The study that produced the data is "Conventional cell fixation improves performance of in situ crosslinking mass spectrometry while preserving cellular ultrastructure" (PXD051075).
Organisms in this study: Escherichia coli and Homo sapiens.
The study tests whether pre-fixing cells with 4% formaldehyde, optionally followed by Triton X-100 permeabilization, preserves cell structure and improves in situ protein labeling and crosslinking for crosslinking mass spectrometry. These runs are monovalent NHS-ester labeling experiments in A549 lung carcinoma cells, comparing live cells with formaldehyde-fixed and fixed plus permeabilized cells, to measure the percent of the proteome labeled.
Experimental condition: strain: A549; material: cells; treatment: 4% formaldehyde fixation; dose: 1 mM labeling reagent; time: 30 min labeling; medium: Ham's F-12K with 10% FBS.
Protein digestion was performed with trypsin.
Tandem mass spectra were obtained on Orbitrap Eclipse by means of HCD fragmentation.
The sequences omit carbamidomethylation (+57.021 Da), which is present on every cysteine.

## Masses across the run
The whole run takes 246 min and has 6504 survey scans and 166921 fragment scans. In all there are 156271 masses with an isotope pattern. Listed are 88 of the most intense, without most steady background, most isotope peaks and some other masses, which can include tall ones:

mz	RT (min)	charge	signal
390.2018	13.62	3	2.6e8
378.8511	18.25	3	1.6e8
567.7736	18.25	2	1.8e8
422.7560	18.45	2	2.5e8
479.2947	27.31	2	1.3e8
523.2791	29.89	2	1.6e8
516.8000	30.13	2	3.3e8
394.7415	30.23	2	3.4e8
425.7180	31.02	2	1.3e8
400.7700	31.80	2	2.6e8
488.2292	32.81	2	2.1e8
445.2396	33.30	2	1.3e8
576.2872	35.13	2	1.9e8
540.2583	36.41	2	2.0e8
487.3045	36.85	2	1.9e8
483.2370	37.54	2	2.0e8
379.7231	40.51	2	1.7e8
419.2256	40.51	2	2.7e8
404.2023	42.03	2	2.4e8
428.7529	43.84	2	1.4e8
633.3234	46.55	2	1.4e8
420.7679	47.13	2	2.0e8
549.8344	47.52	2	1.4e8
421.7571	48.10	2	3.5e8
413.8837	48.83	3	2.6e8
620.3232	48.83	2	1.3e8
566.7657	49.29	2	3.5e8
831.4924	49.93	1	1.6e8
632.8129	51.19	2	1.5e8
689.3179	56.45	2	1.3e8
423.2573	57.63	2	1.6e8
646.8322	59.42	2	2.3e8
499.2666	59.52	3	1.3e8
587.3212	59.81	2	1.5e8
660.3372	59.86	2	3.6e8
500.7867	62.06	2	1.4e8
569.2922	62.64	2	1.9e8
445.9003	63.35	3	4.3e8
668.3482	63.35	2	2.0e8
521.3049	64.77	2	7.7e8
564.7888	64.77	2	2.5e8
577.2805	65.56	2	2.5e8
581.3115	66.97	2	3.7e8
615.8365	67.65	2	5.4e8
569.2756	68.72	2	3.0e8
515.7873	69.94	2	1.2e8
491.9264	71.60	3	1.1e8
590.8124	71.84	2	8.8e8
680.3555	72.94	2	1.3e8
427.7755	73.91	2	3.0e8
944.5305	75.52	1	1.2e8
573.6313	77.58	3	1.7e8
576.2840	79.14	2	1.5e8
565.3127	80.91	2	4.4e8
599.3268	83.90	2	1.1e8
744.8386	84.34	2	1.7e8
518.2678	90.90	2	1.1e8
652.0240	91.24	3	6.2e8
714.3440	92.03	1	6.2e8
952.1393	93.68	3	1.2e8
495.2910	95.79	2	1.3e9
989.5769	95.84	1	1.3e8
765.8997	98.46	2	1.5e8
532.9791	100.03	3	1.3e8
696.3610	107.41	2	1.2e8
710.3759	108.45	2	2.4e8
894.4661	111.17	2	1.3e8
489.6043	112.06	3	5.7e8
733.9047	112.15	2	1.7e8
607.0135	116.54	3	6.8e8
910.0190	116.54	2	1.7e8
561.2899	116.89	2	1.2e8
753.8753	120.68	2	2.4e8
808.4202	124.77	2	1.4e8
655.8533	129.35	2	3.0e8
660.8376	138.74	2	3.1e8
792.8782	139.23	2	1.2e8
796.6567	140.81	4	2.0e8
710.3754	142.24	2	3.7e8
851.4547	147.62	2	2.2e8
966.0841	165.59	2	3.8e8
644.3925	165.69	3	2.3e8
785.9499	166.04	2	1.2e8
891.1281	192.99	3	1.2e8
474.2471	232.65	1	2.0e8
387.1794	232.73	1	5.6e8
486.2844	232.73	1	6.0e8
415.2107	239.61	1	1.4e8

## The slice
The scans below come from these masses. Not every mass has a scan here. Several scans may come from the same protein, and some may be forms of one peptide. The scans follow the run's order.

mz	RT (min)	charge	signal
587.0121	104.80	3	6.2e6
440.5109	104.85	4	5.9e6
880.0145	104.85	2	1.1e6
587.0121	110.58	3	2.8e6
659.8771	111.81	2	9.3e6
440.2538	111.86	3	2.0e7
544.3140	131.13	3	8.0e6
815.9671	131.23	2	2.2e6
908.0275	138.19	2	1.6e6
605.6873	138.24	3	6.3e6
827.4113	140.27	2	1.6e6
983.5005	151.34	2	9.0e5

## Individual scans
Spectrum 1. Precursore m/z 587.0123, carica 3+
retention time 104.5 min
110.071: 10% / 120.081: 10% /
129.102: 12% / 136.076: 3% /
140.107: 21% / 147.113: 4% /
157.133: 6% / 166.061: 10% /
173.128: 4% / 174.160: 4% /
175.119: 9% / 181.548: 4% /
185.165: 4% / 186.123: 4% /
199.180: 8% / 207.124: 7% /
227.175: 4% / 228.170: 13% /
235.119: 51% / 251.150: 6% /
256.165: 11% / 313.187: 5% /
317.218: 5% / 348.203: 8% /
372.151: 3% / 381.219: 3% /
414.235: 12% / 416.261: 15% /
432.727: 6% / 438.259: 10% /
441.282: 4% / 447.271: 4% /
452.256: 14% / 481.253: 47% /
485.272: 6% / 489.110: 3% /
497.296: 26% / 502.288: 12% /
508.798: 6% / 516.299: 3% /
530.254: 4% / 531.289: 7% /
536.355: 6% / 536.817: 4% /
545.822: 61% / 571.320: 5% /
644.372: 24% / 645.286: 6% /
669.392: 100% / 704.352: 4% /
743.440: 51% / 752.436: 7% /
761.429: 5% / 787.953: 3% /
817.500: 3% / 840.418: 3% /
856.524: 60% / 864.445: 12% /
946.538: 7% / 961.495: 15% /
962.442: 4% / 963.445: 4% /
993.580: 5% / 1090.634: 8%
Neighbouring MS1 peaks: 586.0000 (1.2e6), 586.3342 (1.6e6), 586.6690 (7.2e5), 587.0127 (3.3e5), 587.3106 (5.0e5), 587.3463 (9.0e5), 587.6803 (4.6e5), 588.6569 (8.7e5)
Top hit: K[+56.0262]AGKLDPHLVLDQLR (confidence 0.90)
Source protein: Myosin-9 (MYH9, P35579)
What each peak is: imm. H = 110.071, a1 = 157.133, y1 = 175.119, GK internal = 186.123, PH-CO internal = 207.124, a2 = 228.170, PH internal = 235.119, HL internal = 251.150, b2 = 256.165, b3 = 313.187, PHL internal = 348.203, GKLD internal = 414.235, y3 = 416.261, b4 = 441.282, PHLV internal = 447.271, b8²⁺ = 452.256, y8²⁺ = 497.296, b9²⁺ = 508.798, y4 = 531.289, b5-H2O = 536.355, y9-H2O²⁺ = 536.817, y9²⁺ = 545.822, y5 = 644.372, b6 = 669.392, y6 = 743.440, y13²⁺ = 752.436, y14²⁺ = 787.953, y7 = 856.524, y8 = 993.580, y9 = 1090.634

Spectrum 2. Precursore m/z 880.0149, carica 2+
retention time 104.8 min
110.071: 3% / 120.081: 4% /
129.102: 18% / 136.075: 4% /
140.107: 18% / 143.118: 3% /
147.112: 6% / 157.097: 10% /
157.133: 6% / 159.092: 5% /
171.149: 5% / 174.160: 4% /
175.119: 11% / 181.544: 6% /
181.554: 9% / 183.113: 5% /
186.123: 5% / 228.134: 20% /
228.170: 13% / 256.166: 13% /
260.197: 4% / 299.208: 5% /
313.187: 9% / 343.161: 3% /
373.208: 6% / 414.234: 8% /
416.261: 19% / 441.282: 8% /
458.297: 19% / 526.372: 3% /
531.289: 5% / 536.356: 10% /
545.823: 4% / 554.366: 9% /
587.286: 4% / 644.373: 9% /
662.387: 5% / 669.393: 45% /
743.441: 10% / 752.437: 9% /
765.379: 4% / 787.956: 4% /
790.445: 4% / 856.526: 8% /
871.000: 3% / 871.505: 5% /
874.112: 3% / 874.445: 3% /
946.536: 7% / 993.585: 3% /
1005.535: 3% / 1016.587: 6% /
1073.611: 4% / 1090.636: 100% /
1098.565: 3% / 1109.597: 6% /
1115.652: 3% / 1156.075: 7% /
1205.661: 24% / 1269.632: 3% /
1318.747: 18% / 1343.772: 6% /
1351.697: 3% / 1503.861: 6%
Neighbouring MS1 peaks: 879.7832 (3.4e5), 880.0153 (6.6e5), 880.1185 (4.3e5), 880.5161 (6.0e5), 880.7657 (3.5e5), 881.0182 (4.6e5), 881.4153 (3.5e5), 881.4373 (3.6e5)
The same neutral mass as scan 1, in a different charge state and at about the same time. The peaks in common include scan 1's y5, y6, y7, y8, y9, y9²⁺, y13²⁺ and y14²⁺.
Top hit: K[+56.0262]AGKLDPHLVLDQLR (confidence 0.85); alternatively [+56.0262]-KAGKLDPHLVLDQLR (confidence 0.05)
The fragments leave the site open.
Source protein: Myosin-9 (MYH9, P35579)
What each peak is (top candidate): imm. H = 110.071, a1 = 157.133, y1 = 175.119, GK internal = 186.123, a2 = 228.170, b2 = 256.166, GKL internal = 299.208, b3 = 313.187, GKLD internal = 414.234, y3 = 416.261, b4 = 441.282, a5 = 526.372, y4 = 531.289, b5-H2O = 536.356, y9²⁺ = 545.823, b5 = 554.366, y5 = 644.373, b6 = 669.393, y6 = 743.441, y13²⁺ = 752.437, y14²⁺ = 787.956, y7 = 856.526, parent-NH3²⁺ = 871.505, y8 = 993.585, b9 = 1016.587, y9-NH3 = 1073.611, y9 = 1090.636, b10 = 1115.652, y10 = 1205.661, y11 = 1318.747, b12 = 1343.772, y13 = 1503.861

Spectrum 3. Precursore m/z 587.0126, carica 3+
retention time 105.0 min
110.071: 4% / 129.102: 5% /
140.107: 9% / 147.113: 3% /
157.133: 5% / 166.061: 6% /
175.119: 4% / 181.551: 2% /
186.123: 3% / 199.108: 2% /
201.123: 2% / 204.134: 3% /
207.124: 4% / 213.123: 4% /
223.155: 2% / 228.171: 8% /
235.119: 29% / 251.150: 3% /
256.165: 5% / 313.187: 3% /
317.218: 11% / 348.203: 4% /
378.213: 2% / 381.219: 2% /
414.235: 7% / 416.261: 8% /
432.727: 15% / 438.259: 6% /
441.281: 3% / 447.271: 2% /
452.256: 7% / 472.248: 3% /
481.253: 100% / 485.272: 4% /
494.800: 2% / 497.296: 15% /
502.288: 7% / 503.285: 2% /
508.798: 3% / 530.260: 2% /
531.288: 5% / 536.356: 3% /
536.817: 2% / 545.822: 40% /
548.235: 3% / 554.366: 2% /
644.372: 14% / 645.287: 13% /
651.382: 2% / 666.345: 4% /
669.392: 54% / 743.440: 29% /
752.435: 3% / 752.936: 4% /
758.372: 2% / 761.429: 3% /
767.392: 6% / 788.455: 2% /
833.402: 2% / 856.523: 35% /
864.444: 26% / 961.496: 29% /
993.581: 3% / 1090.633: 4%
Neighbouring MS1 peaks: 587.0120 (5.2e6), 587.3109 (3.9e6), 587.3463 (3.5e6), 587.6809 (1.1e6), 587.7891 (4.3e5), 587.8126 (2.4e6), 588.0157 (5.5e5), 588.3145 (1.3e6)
The same neutral mass as scan 2, in a different charge state and at about the same time. Recurring here: that scan's y4, y5, y6, y7, y8, y9, y9²⁺ and y13²⁺.
Top hit: K[+56.0262]AGKLDPHLVLDQLR (confidence 0.85)
Source protein: Myosin-9 (MYH9, P35579)
What each peak is: imm. H = 110.071, a1 = 157.133, y1 = 175.119, GK internal = 186.123, PH-CO internal = 207.124, HL-CO internal = 223.155, a2 = 228.171, PH internal = 235.119, HL internal = 251.150, b2 = 256.165, b3 = 313.187, PHL internal = 348.203, GKLD internal = 414.235, y3 = 416.261, b4 = 441.281, PHLV internal = 447.271, b8²⁺ = 452.256, y8²⁺ = 497.296, b9²⁺ = 508.798, y4 = 531.288, b5-H2O = 536.356, y9-H2O²⁺ = 536.817, y9²⁺ = 545.822, b5 = 554.366, y5 = 644.372, b6-H2O = 651.382, b6 = 669.392, y6 = 743.440, y13²⁺ = 752.435, y13²⁺ iso1 = 752.936, y7 = 856.523, y8 = 993.581, y9 = 1090.633

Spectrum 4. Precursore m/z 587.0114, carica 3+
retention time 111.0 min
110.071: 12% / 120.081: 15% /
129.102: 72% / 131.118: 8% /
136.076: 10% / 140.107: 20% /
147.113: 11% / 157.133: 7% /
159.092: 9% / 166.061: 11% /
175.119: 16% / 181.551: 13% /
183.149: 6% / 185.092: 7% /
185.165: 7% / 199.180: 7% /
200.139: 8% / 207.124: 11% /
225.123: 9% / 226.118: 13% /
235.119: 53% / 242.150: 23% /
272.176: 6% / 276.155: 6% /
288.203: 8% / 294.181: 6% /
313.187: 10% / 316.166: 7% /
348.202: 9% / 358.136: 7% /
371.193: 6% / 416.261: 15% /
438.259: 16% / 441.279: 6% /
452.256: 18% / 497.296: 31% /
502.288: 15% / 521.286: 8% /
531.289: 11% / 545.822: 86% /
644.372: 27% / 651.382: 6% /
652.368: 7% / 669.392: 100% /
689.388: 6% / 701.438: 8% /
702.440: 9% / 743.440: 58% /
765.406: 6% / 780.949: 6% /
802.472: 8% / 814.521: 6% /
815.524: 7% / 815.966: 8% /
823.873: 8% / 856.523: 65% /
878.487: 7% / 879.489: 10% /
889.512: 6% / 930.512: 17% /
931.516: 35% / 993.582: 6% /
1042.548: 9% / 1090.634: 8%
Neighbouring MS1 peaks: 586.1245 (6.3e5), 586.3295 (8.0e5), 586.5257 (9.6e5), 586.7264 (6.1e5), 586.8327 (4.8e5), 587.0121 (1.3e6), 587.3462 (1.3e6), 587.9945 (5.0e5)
Same precursor as scan 1, but 6 min later. A modification may sit on another residue here, which would move the fragments between the two sites. The peaks in common include scan 1's y4, y5, y6, y7, y8, y8²⁺, y9 and y9²⁺.
Top hit: KAGK[+56.0262]LDPHLVLDQLR (confidence 0.80)
Source protein: Myosin-9 (MYH9, P35579), if the peptide is right
What each peak is: imm. H = 110.071, b3-H2O²⁺ = 120.081, y1 = 175.119, b2 = 200.139, PH-CO internal = 207.124, PH internal = 235.119, GK[+56.0262] internal = 242.150, y2 = 288.203, AGK[+56.0262] internal = 313.187, PHL internal = 348.202, y3 = 416.261, b4 = 441.279, b8²⁺ = 452.256, y8²⁺ = 497.296, y4 = 531.289, y9²⁺ = 545.822, y5 = 644.372, b6-H2O = 651.382, b6-NH3 = 652.368, b6 = 669.392, y6 = 743.440, y14²⁺ = 815.966, y7 = 856.523, y8 = 993.582, y9 = 1090.634

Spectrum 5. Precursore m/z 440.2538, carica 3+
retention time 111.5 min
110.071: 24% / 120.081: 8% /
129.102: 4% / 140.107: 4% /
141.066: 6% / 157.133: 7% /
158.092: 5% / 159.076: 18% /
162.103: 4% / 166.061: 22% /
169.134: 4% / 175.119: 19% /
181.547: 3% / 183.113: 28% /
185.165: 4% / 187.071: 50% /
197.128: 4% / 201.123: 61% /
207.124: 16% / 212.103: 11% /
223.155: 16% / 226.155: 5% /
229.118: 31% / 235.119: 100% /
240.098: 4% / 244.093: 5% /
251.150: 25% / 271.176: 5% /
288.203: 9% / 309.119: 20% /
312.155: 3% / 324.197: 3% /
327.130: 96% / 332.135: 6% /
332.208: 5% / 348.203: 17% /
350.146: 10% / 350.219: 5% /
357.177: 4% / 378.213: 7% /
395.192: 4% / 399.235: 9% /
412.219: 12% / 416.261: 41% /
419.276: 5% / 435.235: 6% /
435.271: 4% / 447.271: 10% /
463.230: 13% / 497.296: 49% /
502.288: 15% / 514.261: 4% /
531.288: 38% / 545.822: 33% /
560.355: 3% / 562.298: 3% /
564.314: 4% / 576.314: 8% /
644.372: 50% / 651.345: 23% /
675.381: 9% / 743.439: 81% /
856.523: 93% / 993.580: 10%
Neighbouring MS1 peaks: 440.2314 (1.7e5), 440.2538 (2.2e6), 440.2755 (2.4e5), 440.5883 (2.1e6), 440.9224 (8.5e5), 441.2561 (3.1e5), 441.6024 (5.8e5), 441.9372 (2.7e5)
Compared with scan 1, the neutral mass is about 440.28 Da lighter. Shared peaks include that scan's y3, y4, y5, y6, y7, y8, y8²⁺ and y9²⁺. Moved by the same mass: scan 1's b6 to 229.118 (b2 here).
Top hit: LDPHLVLDQLR (confidence 0.99)
Source protein: Myosin-9 (MYH9, P35579) (or a close relative)
What each peak is: imm. H = 110.071, y1-NH3 = 158.092, y1 = 175.119, a2 = 201.123, PH-CO internal = 207.124, HL-CO internal = 223.155, b2 = 229.118, PH internal = 235.119, DQ internal = 244.093, HL internal = 251.150, y2-NH3 = 271.176, y2 = 288.203, PHL internal = 348.203, DPH internal = 350.146, HLV internal = 350.219, LDQ internal = 357.177, y3-NH3 = 399.235, y3 = 416.261, a4 = 435.235, PHLV internal = 447.271, b4 = 463.230, y8²⁺ = 497.296, y4-NH3 = 514.261, y4 = 531.288, y9²⁺ = 545.822, PHLVL internal = 560.355, b5 = 576.314, y5 = 644.372, b6 = 675.381, y6 = 743.439, y7 = 856.523, y8 = 993.580

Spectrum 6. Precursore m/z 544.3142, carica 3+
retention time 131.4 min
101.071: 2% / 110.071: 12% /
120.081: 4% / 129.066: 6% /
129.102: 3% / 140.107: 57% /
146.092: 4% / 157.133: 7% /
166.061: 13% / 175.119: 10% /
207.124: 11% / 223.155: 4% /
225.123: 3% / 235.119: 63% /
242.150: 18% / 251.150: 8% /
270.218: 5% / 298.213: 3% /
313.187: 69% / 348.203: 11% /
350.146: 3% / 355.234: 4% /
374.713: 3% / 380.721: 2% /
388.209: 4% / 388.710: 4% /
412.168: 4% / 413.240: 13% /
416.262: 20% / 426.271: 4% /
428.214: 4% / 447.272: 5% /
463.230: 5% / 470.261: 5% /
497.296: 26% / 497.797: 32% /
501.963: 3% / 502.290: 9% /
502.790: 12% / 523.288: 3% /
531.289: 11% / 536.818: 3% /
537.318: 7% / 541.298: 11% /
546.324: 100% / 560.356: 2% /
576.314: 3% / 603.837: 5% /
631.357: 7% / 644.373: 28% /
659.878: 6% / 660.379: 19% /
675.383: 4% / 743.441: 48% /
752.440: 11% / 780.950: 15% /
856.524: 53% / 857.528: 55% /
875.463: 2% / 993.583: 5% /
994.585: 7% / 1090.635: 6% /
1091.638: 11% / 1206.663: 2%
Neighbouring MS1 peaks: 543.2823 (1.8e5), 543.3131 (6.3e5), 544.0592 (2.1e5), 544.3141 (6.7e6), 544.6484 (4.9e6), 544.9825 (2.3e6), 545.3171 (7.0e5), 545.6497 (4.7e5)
Compared with scan 1, the neutral mass is about 128.09 Da lighter. The peaks in common include that scan's y3, y4, y5, y6, y7, y8, y8²⁺ and y9. Moved by the same mass, divided by the ion's charge: that scan's b4 to 313.187 (b3 here), b6 to 541.298 (b5 here), b8²⁺ to 388.209 (b7²⁺ here).
Top hit: AGK[+56.0262]LDPHLVLDQLR (confidence 0.85)
Source protein: Myosin-9 (MYH9, P35579) (or a close relative)
What each peak is: a2 = 101.071, imm. H = 110.071, b2 = 129.066, y1 = 175.119, b3 = 313.187, PHL internal = 348.203, DPH internal = 350.146, GK[+56.0262]L internal = 355.234, b7²⁺ = 388.209, b7²⁺ iso1 = 388.710, K[+56.0262]LD internal = 413.240, y3 = 416.262, b4 = 426.271, PHLV internal = 447.272, LDPH internal = 463.230, GK[+56.0262]LD internal = 470.261, y8²⁺ = 497.296, y8²⁺ iso1 = 497.797, b5-H2O = 523.288, y4 = 531.289, y9-H2O²⁺ = 536.818, b5 = 541.298, PHLVL internal = 560.356, y5 = 644.373, y11²⁺ = 659.878, PHLVLD internal = 675.383, y6 = 743.441, y7 = 856.524, y7 iso1 = 857.528, y8 = 993.583, y9 = 1090.635

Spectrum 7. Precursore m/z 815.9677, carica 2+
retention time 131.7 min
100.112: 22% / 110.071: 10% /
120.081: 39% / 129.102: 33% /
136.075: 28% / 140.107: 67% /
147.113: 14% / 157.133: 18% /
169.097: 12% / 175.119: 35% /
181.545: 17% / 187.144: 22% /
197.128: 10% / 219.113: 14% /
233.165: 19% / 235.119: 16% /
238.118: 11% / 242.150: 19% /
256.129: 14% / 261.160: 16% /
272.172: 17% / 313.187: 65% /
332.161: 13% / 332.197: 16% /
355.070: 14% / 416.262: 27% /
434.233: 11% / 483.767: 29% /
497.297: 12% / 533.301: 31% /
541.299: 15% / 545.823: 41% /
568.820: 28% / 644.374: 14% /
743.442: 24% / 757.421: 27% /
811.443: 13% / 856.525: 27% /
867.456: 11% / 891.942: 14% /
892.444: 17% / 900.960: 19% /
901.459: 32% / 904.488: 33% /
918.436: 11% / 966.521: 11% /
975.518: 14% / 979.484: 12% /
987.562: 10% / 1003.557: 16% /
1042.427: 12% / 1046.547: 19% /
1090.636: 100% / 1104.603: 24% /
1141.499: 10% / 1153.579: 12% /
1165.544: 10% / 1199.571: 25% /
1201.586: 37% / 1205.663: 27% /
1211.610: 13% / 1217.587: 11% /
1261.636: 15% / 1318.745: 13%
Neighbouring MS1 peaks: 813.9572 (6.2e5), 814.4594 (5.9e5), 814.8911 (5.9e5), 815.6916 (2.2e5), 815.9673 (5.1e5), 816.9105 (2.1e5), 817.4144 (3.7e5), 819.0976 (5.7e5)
The same neutral mass as scan 6, in a different charge state and at about the same time. The peaks in common include that scan's b5, y1, y3, y5, y6, y7, y8²⁺ and y9.
Top hit: AGK[+56.0262]LDPHLVLDQLR (confidence 0.90)
Source protein: Myosin-9 (MYH9, P35579) (or a close relative)
What each peak is: imm. H = 110.071, y1 = 175.119, b3 = 313.187, y3 = 416.262, y8²⁺ = 497.297, b5 = 541.299, y9²⁺ = 545.823, y5 = 644.374, y6 = 743.442, y7 = 856.525, b9 = 987.562, y9 = 1090.636, y10 = 1205.663, y11 = 1318.745

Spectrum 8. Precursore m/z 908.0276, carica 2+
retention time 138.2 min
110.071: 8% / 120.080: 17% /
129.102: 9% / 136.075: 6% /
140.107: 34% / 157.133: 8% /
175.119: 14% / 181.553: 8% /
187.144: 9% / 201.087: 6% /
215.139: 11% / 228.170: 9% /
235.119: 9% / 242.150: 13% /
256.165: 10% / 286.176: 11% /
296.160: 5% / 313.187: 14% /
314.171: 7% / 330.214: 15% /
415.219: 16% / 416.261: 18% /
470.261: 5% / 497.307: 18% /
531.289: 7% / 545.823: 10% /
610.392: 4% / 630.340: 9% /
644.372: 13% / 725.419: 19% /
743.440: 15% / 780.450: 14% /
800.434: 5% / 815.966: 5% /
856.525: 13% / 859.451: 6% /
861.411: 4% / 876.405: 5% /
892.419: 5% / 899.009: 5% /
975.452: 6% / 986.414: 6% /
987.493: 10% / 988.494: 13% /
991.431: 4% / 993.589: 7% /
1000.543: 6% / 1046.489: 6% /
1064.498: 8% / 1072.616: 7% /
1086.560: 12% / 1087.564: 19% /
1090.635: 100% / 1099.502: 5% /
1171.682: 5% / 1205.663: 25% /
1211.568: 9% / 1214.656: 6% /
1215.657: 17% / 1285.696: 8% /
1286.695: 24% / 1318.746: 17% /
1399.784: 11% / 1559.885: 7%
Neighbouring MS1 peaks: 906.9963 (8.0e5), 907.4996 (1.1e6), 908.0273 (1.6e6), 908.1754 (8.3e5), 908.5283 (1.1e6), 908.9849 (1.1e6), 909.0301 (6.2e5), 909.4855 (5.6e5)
Compared with scan 3, the neutral mass is about 56.02 Da heavier. The peaks in common include that scan's y3, y4, y5, y6, y7, y8, y9 and y9²⁺. Shifted by that mass, divided by the ion's charge: that scan's b4 to 497.307, b5 to 610.392, b6 to 725.419, y13²⁺ to 780.450.
Top hit: K[+56.0262]AGK[+56.0262]LDPHLVLDQLR (confidence 0.60); alternatively [+56.0262]-KAGK[+56.0262]LDPHLVLDQLR (confidence 0.30)
The fragments leave the site open.
Source protein: Myosin-9 (MYH9, P35579)
What each peak is (top candidate): imm. H = 110.071, a1 = 157.133, y1 = 175.119, a2 = 228.170, PH internal = 235.119, GK[+56.0262] internal = 242.150, b2 = 256.165, b3-NH3 = 296.160, b3 = 313.187, y3 = 416.261, GK[+56.0262]LD internal = 470.261, b4 = 497.307, y4 = 531.289, y9²⁺ = 545.823, b5 = 610.392, y5 = 644.372, b6 = 725.419, y6 = 743.440, y13²⁺ = 780.450, y14²⁺ = 815.966, y7 = 856.525, y8 = 993.589, b9 = 1072.616, y9 = 1090.635, b10 = 1171.682, y10 = 1205.663, y11 = 1318.746, b12 = 1399.784, y13 = 1559.885

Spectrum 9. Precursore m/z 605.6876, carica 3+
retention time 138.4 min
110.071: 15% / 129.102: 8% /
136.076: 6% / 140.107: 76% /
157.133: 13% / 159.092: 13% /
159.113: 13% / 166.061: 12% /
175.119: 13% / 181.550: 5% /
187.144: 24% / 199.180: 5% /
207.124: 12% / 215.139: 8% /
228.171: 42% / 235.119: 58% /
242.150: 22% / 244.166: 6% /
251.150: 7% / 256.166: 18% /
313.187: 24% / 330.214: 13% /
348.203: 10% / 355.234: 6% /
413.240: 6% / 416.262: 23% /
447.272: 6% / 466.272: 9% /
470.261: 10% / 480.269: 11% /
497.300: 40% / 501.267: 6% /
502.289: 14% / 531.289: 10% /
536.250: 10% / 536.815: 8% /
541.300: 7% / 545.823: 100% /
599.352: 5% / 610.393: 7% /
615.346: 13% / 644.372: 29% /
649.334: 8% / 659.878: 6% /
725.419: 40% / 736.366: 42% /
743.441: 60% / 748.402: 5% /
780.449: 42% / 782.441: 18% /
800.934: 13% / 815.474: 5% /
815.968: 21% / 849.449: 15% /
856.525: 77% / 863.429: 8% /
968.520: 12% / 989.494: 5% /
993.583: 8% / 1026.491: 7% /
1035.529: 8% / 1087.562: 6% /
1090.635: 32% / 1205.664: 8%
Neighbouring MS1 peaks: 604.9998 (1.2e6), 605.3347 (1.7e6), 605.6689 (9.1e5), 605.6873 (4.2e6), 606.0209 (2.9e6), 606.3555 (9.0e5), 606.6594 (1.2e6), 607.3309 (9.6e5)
Against scan 3, this peptide measures about 56.03 Da heavier. The peaks in common include that scan's y3, y4, y5, y6, y7, y8, y9 and y9²⁺. Moved by the same mass, divided by the ion's charge: that scan's b5 to 610.393, b6 to 725.419, b8²⁺ to 480.269, b9²⁺ to 536.815, y13²⁺ to 780.449.
Top hit: [+56.0262]-KAGK[+56.0262]LDPHLVLDQLR (confidence 0.55); alternatively K[+56.0262]AGK[+56.0262]LDPHLVLDQLR (confidence 0.30)
The fragments leave the site open.
Source protein: Myosin-9 (MYH9, P35579)
What each peak is (top candidate): imm. H = 110.071, a1 = 157.133, y1 = 175.119, PH-CO internal = 207.124, a2 = 228.171, PH internal = 235.119, GK[+56.0262] internal = 242.150, HL internal = 251.150, b2 = 256.166, b3 = 313.187, PHL internal = 348.203, GK[+56.0262]L internal = 355.234, K[+56.0262]LD internal = 413.240, y3 = 416.262, PHLV internal = 447.272, GK[+56.0262]LD internal = 470.261, b8²⁺ = 480.269, y4 = 531.289, b9²⁺ = 536.815, y9²⁺ = 545.823, b5 = 610.393, y5 = 644.372, y11²⁺ = 659.878, b6 = 725.419, y6 = 743.441, y13²⁺ = 780.449, y14²⁺ = 815.968, y7 = 856.525, y8 = 993.583, y9 = 1090.635, y10 = 1205.664

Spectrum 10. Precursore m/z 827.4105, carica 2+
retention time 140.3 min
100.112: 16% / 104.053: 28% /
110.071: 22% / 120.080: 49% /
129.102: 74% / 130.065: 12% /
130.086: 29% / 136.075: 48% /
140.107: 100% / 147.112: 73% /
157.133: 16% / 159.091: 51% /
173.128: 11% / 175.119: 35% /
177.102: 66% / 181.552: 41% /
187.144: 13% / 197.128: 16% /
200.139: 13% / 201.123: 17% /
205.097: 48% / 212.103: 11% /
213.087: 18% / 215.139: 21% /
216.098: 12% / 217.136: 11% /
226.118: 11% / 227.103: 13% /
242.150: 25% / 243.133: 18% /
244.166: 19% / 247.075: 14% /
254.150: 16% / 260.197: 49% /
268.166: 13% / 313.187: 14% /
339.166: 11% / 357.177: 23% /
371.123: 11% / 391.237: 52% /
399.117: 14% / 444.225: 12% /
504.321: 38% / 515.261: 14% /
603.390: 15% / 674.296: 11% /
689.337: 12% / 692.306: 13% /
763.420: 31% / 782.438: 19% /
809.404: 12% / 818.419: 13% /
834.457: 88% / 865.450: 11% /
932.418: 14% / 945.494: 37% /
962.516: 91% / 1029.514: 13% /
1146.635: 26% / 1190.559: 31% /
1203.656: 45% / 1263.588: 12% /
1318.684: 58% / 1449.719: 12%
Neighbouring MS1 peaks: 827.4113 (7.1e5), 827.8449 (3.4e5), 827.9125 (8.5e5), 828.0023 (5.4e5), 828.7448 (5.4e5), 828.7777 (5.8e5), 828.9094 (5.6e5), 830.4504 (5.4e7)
Top hit: GFMDGK[+56.0262]QACVLMIK (confidence 0.90)
Source protein: Myosin-9 (MYH9, P35579)
What each peak is: imm. M = 104.053, imm. F = 120.080, y1-H2O = 129.102, y1-NH3 = 130.086, y1 = 147.112, a2 = 177.102, b2 = 205.097, GK[+56.0262] internal = 242.150, MD internal = 247.075, y2 = 260.197, K[+56.0262]Q internal = 313.187, DGK[+56.0262] internal = 357.177, y3 = 391.237, ACVL internal = 444.225, y4 = 504.321, y5 = 603.390, b6-H2O = 674.296, b6 = 692.306, y6 = 763.420, y7 = 834.457, y8-NH3 = 945.494, y8 = 962.516, y9 = 1146.635, y10 = 1203.656, b11 = 1263.588, y11 = 1318.684, y12 = 1449.719

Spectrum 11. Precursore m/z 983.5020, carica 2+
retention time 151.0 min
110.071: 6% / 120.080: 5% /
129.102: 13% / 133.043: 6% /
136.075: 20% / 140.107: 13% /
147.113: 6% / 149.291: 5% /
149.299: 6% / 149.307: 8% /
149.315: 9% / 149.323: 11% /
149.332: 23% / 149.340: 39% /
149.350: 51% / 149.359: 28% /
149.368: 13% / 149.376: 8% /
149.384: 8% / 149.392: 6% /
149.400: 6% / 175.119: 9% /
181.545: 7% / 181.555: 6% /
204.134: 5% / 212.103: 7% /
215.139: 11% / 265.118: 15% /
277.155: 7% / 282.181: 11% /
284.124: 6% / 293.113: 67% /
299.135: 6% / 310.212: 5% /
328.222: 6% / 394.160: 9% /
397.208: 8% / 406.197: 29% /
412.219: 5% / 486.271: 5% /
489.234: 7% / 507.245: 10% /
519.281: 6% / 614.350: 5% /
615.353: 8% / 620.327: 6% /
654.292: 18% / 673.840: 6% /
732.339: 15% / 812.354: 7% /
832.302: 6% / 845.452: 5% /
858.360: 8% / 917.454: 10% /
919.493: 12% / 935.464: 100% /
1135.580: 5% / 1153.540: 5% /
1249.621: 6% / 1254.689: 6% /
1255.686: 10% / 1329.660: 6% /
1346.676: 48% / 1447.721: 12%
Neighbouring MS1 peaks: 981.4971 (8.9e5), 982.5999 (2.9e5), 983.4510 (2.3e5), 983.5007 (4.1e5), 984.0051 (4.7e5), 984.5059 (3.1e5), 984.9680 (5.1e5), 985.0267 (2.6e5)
Top hit: YEILTPNSIPK[+56.0262]GFMDGK (confidence 0.90)
Source protein: Myosin-9 (MYH9, P35579)
What each peak is: imm. F = 120.080, y1-H2O = 129.102, imm. Y = 136.075, y1 = 147.113, y2 = 204.134, PN internal = 212.103, LT internal = 215.139, a2 = 265.118, PK[+56.0262] internal = 282.181, b2 = 293.113, PNS internal = 299.135, ILT-H2O internal = 310.212, ILT internal = 328.222, b3 = 406.197, PNSI internal = 412.219, PK[+56.0262]GF internal = 486.271, b4 = 519.281, b5 = 620.327, y6 = 654.292, y12²⁺ = 673.840, PK[+56.0262]GFMD internal = 732.339, y8-H2O = 917.454, y8 = 935.464, y10 = 1135.580, y11 = 1249.621, y12-NH3 = 1329.660, y12 = 1346.676, y13 = 1447.721

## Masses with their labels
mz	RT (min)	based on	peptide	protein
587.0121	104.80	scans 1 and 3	K[+56.0262]AGKLDPHLVLDQLR	MYH9
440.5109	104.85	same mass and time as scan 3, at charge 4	K[+56.0262]AGKLDPHLVLDQLR	MYH9
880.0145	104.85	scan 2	K[+56.0262]AGKLDPHLVLDQLR (site uncertain)	MYH9
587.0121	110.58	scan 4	KAGK[+56.0262]LDPHLVLDQLR (uncertain)	MYH9, if the peptide is right
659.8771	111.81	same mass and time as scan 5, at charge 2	LDPHLVLDQLR	MYH9 (or a close relative)
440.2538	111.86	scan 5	LDPHLVLDQLR	MYH9 (or a close relative)
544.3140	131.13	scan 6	AGK[+56.0262]LDPHLVLDQLR	MYH9 (or a close relative)
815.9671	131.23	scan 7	AGK[+56.0262]LDPHLVLDQLR	MYH9 (or a close relative)
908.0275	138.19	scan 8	K[+56.0262]AGK[+56.0262]LDPHLVLDQLR (site uncertain)	MYH9
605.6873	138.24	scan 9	[+56.0262]-KAGK[+56.0262]LDPHLVLDQLR (site uncertain)	MYH9
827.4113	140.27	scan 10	GFMDGK[+56.0262]QACVLMIK	MYH9
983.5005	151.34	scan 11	YEILTPNSIPK[+56.0262]GFMDGK	MYH9

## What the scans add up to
- Scans 1, 2, 3, 5, 6, 7, 8, 9, 10 and 11: 5 peptides of Myosin-9 (MYH9, P35579). These scans cover residues 679-693 and 721-745 of its 1960 residues. 2 of the peptides could also come from a close relative. Scan 4 may belong here too.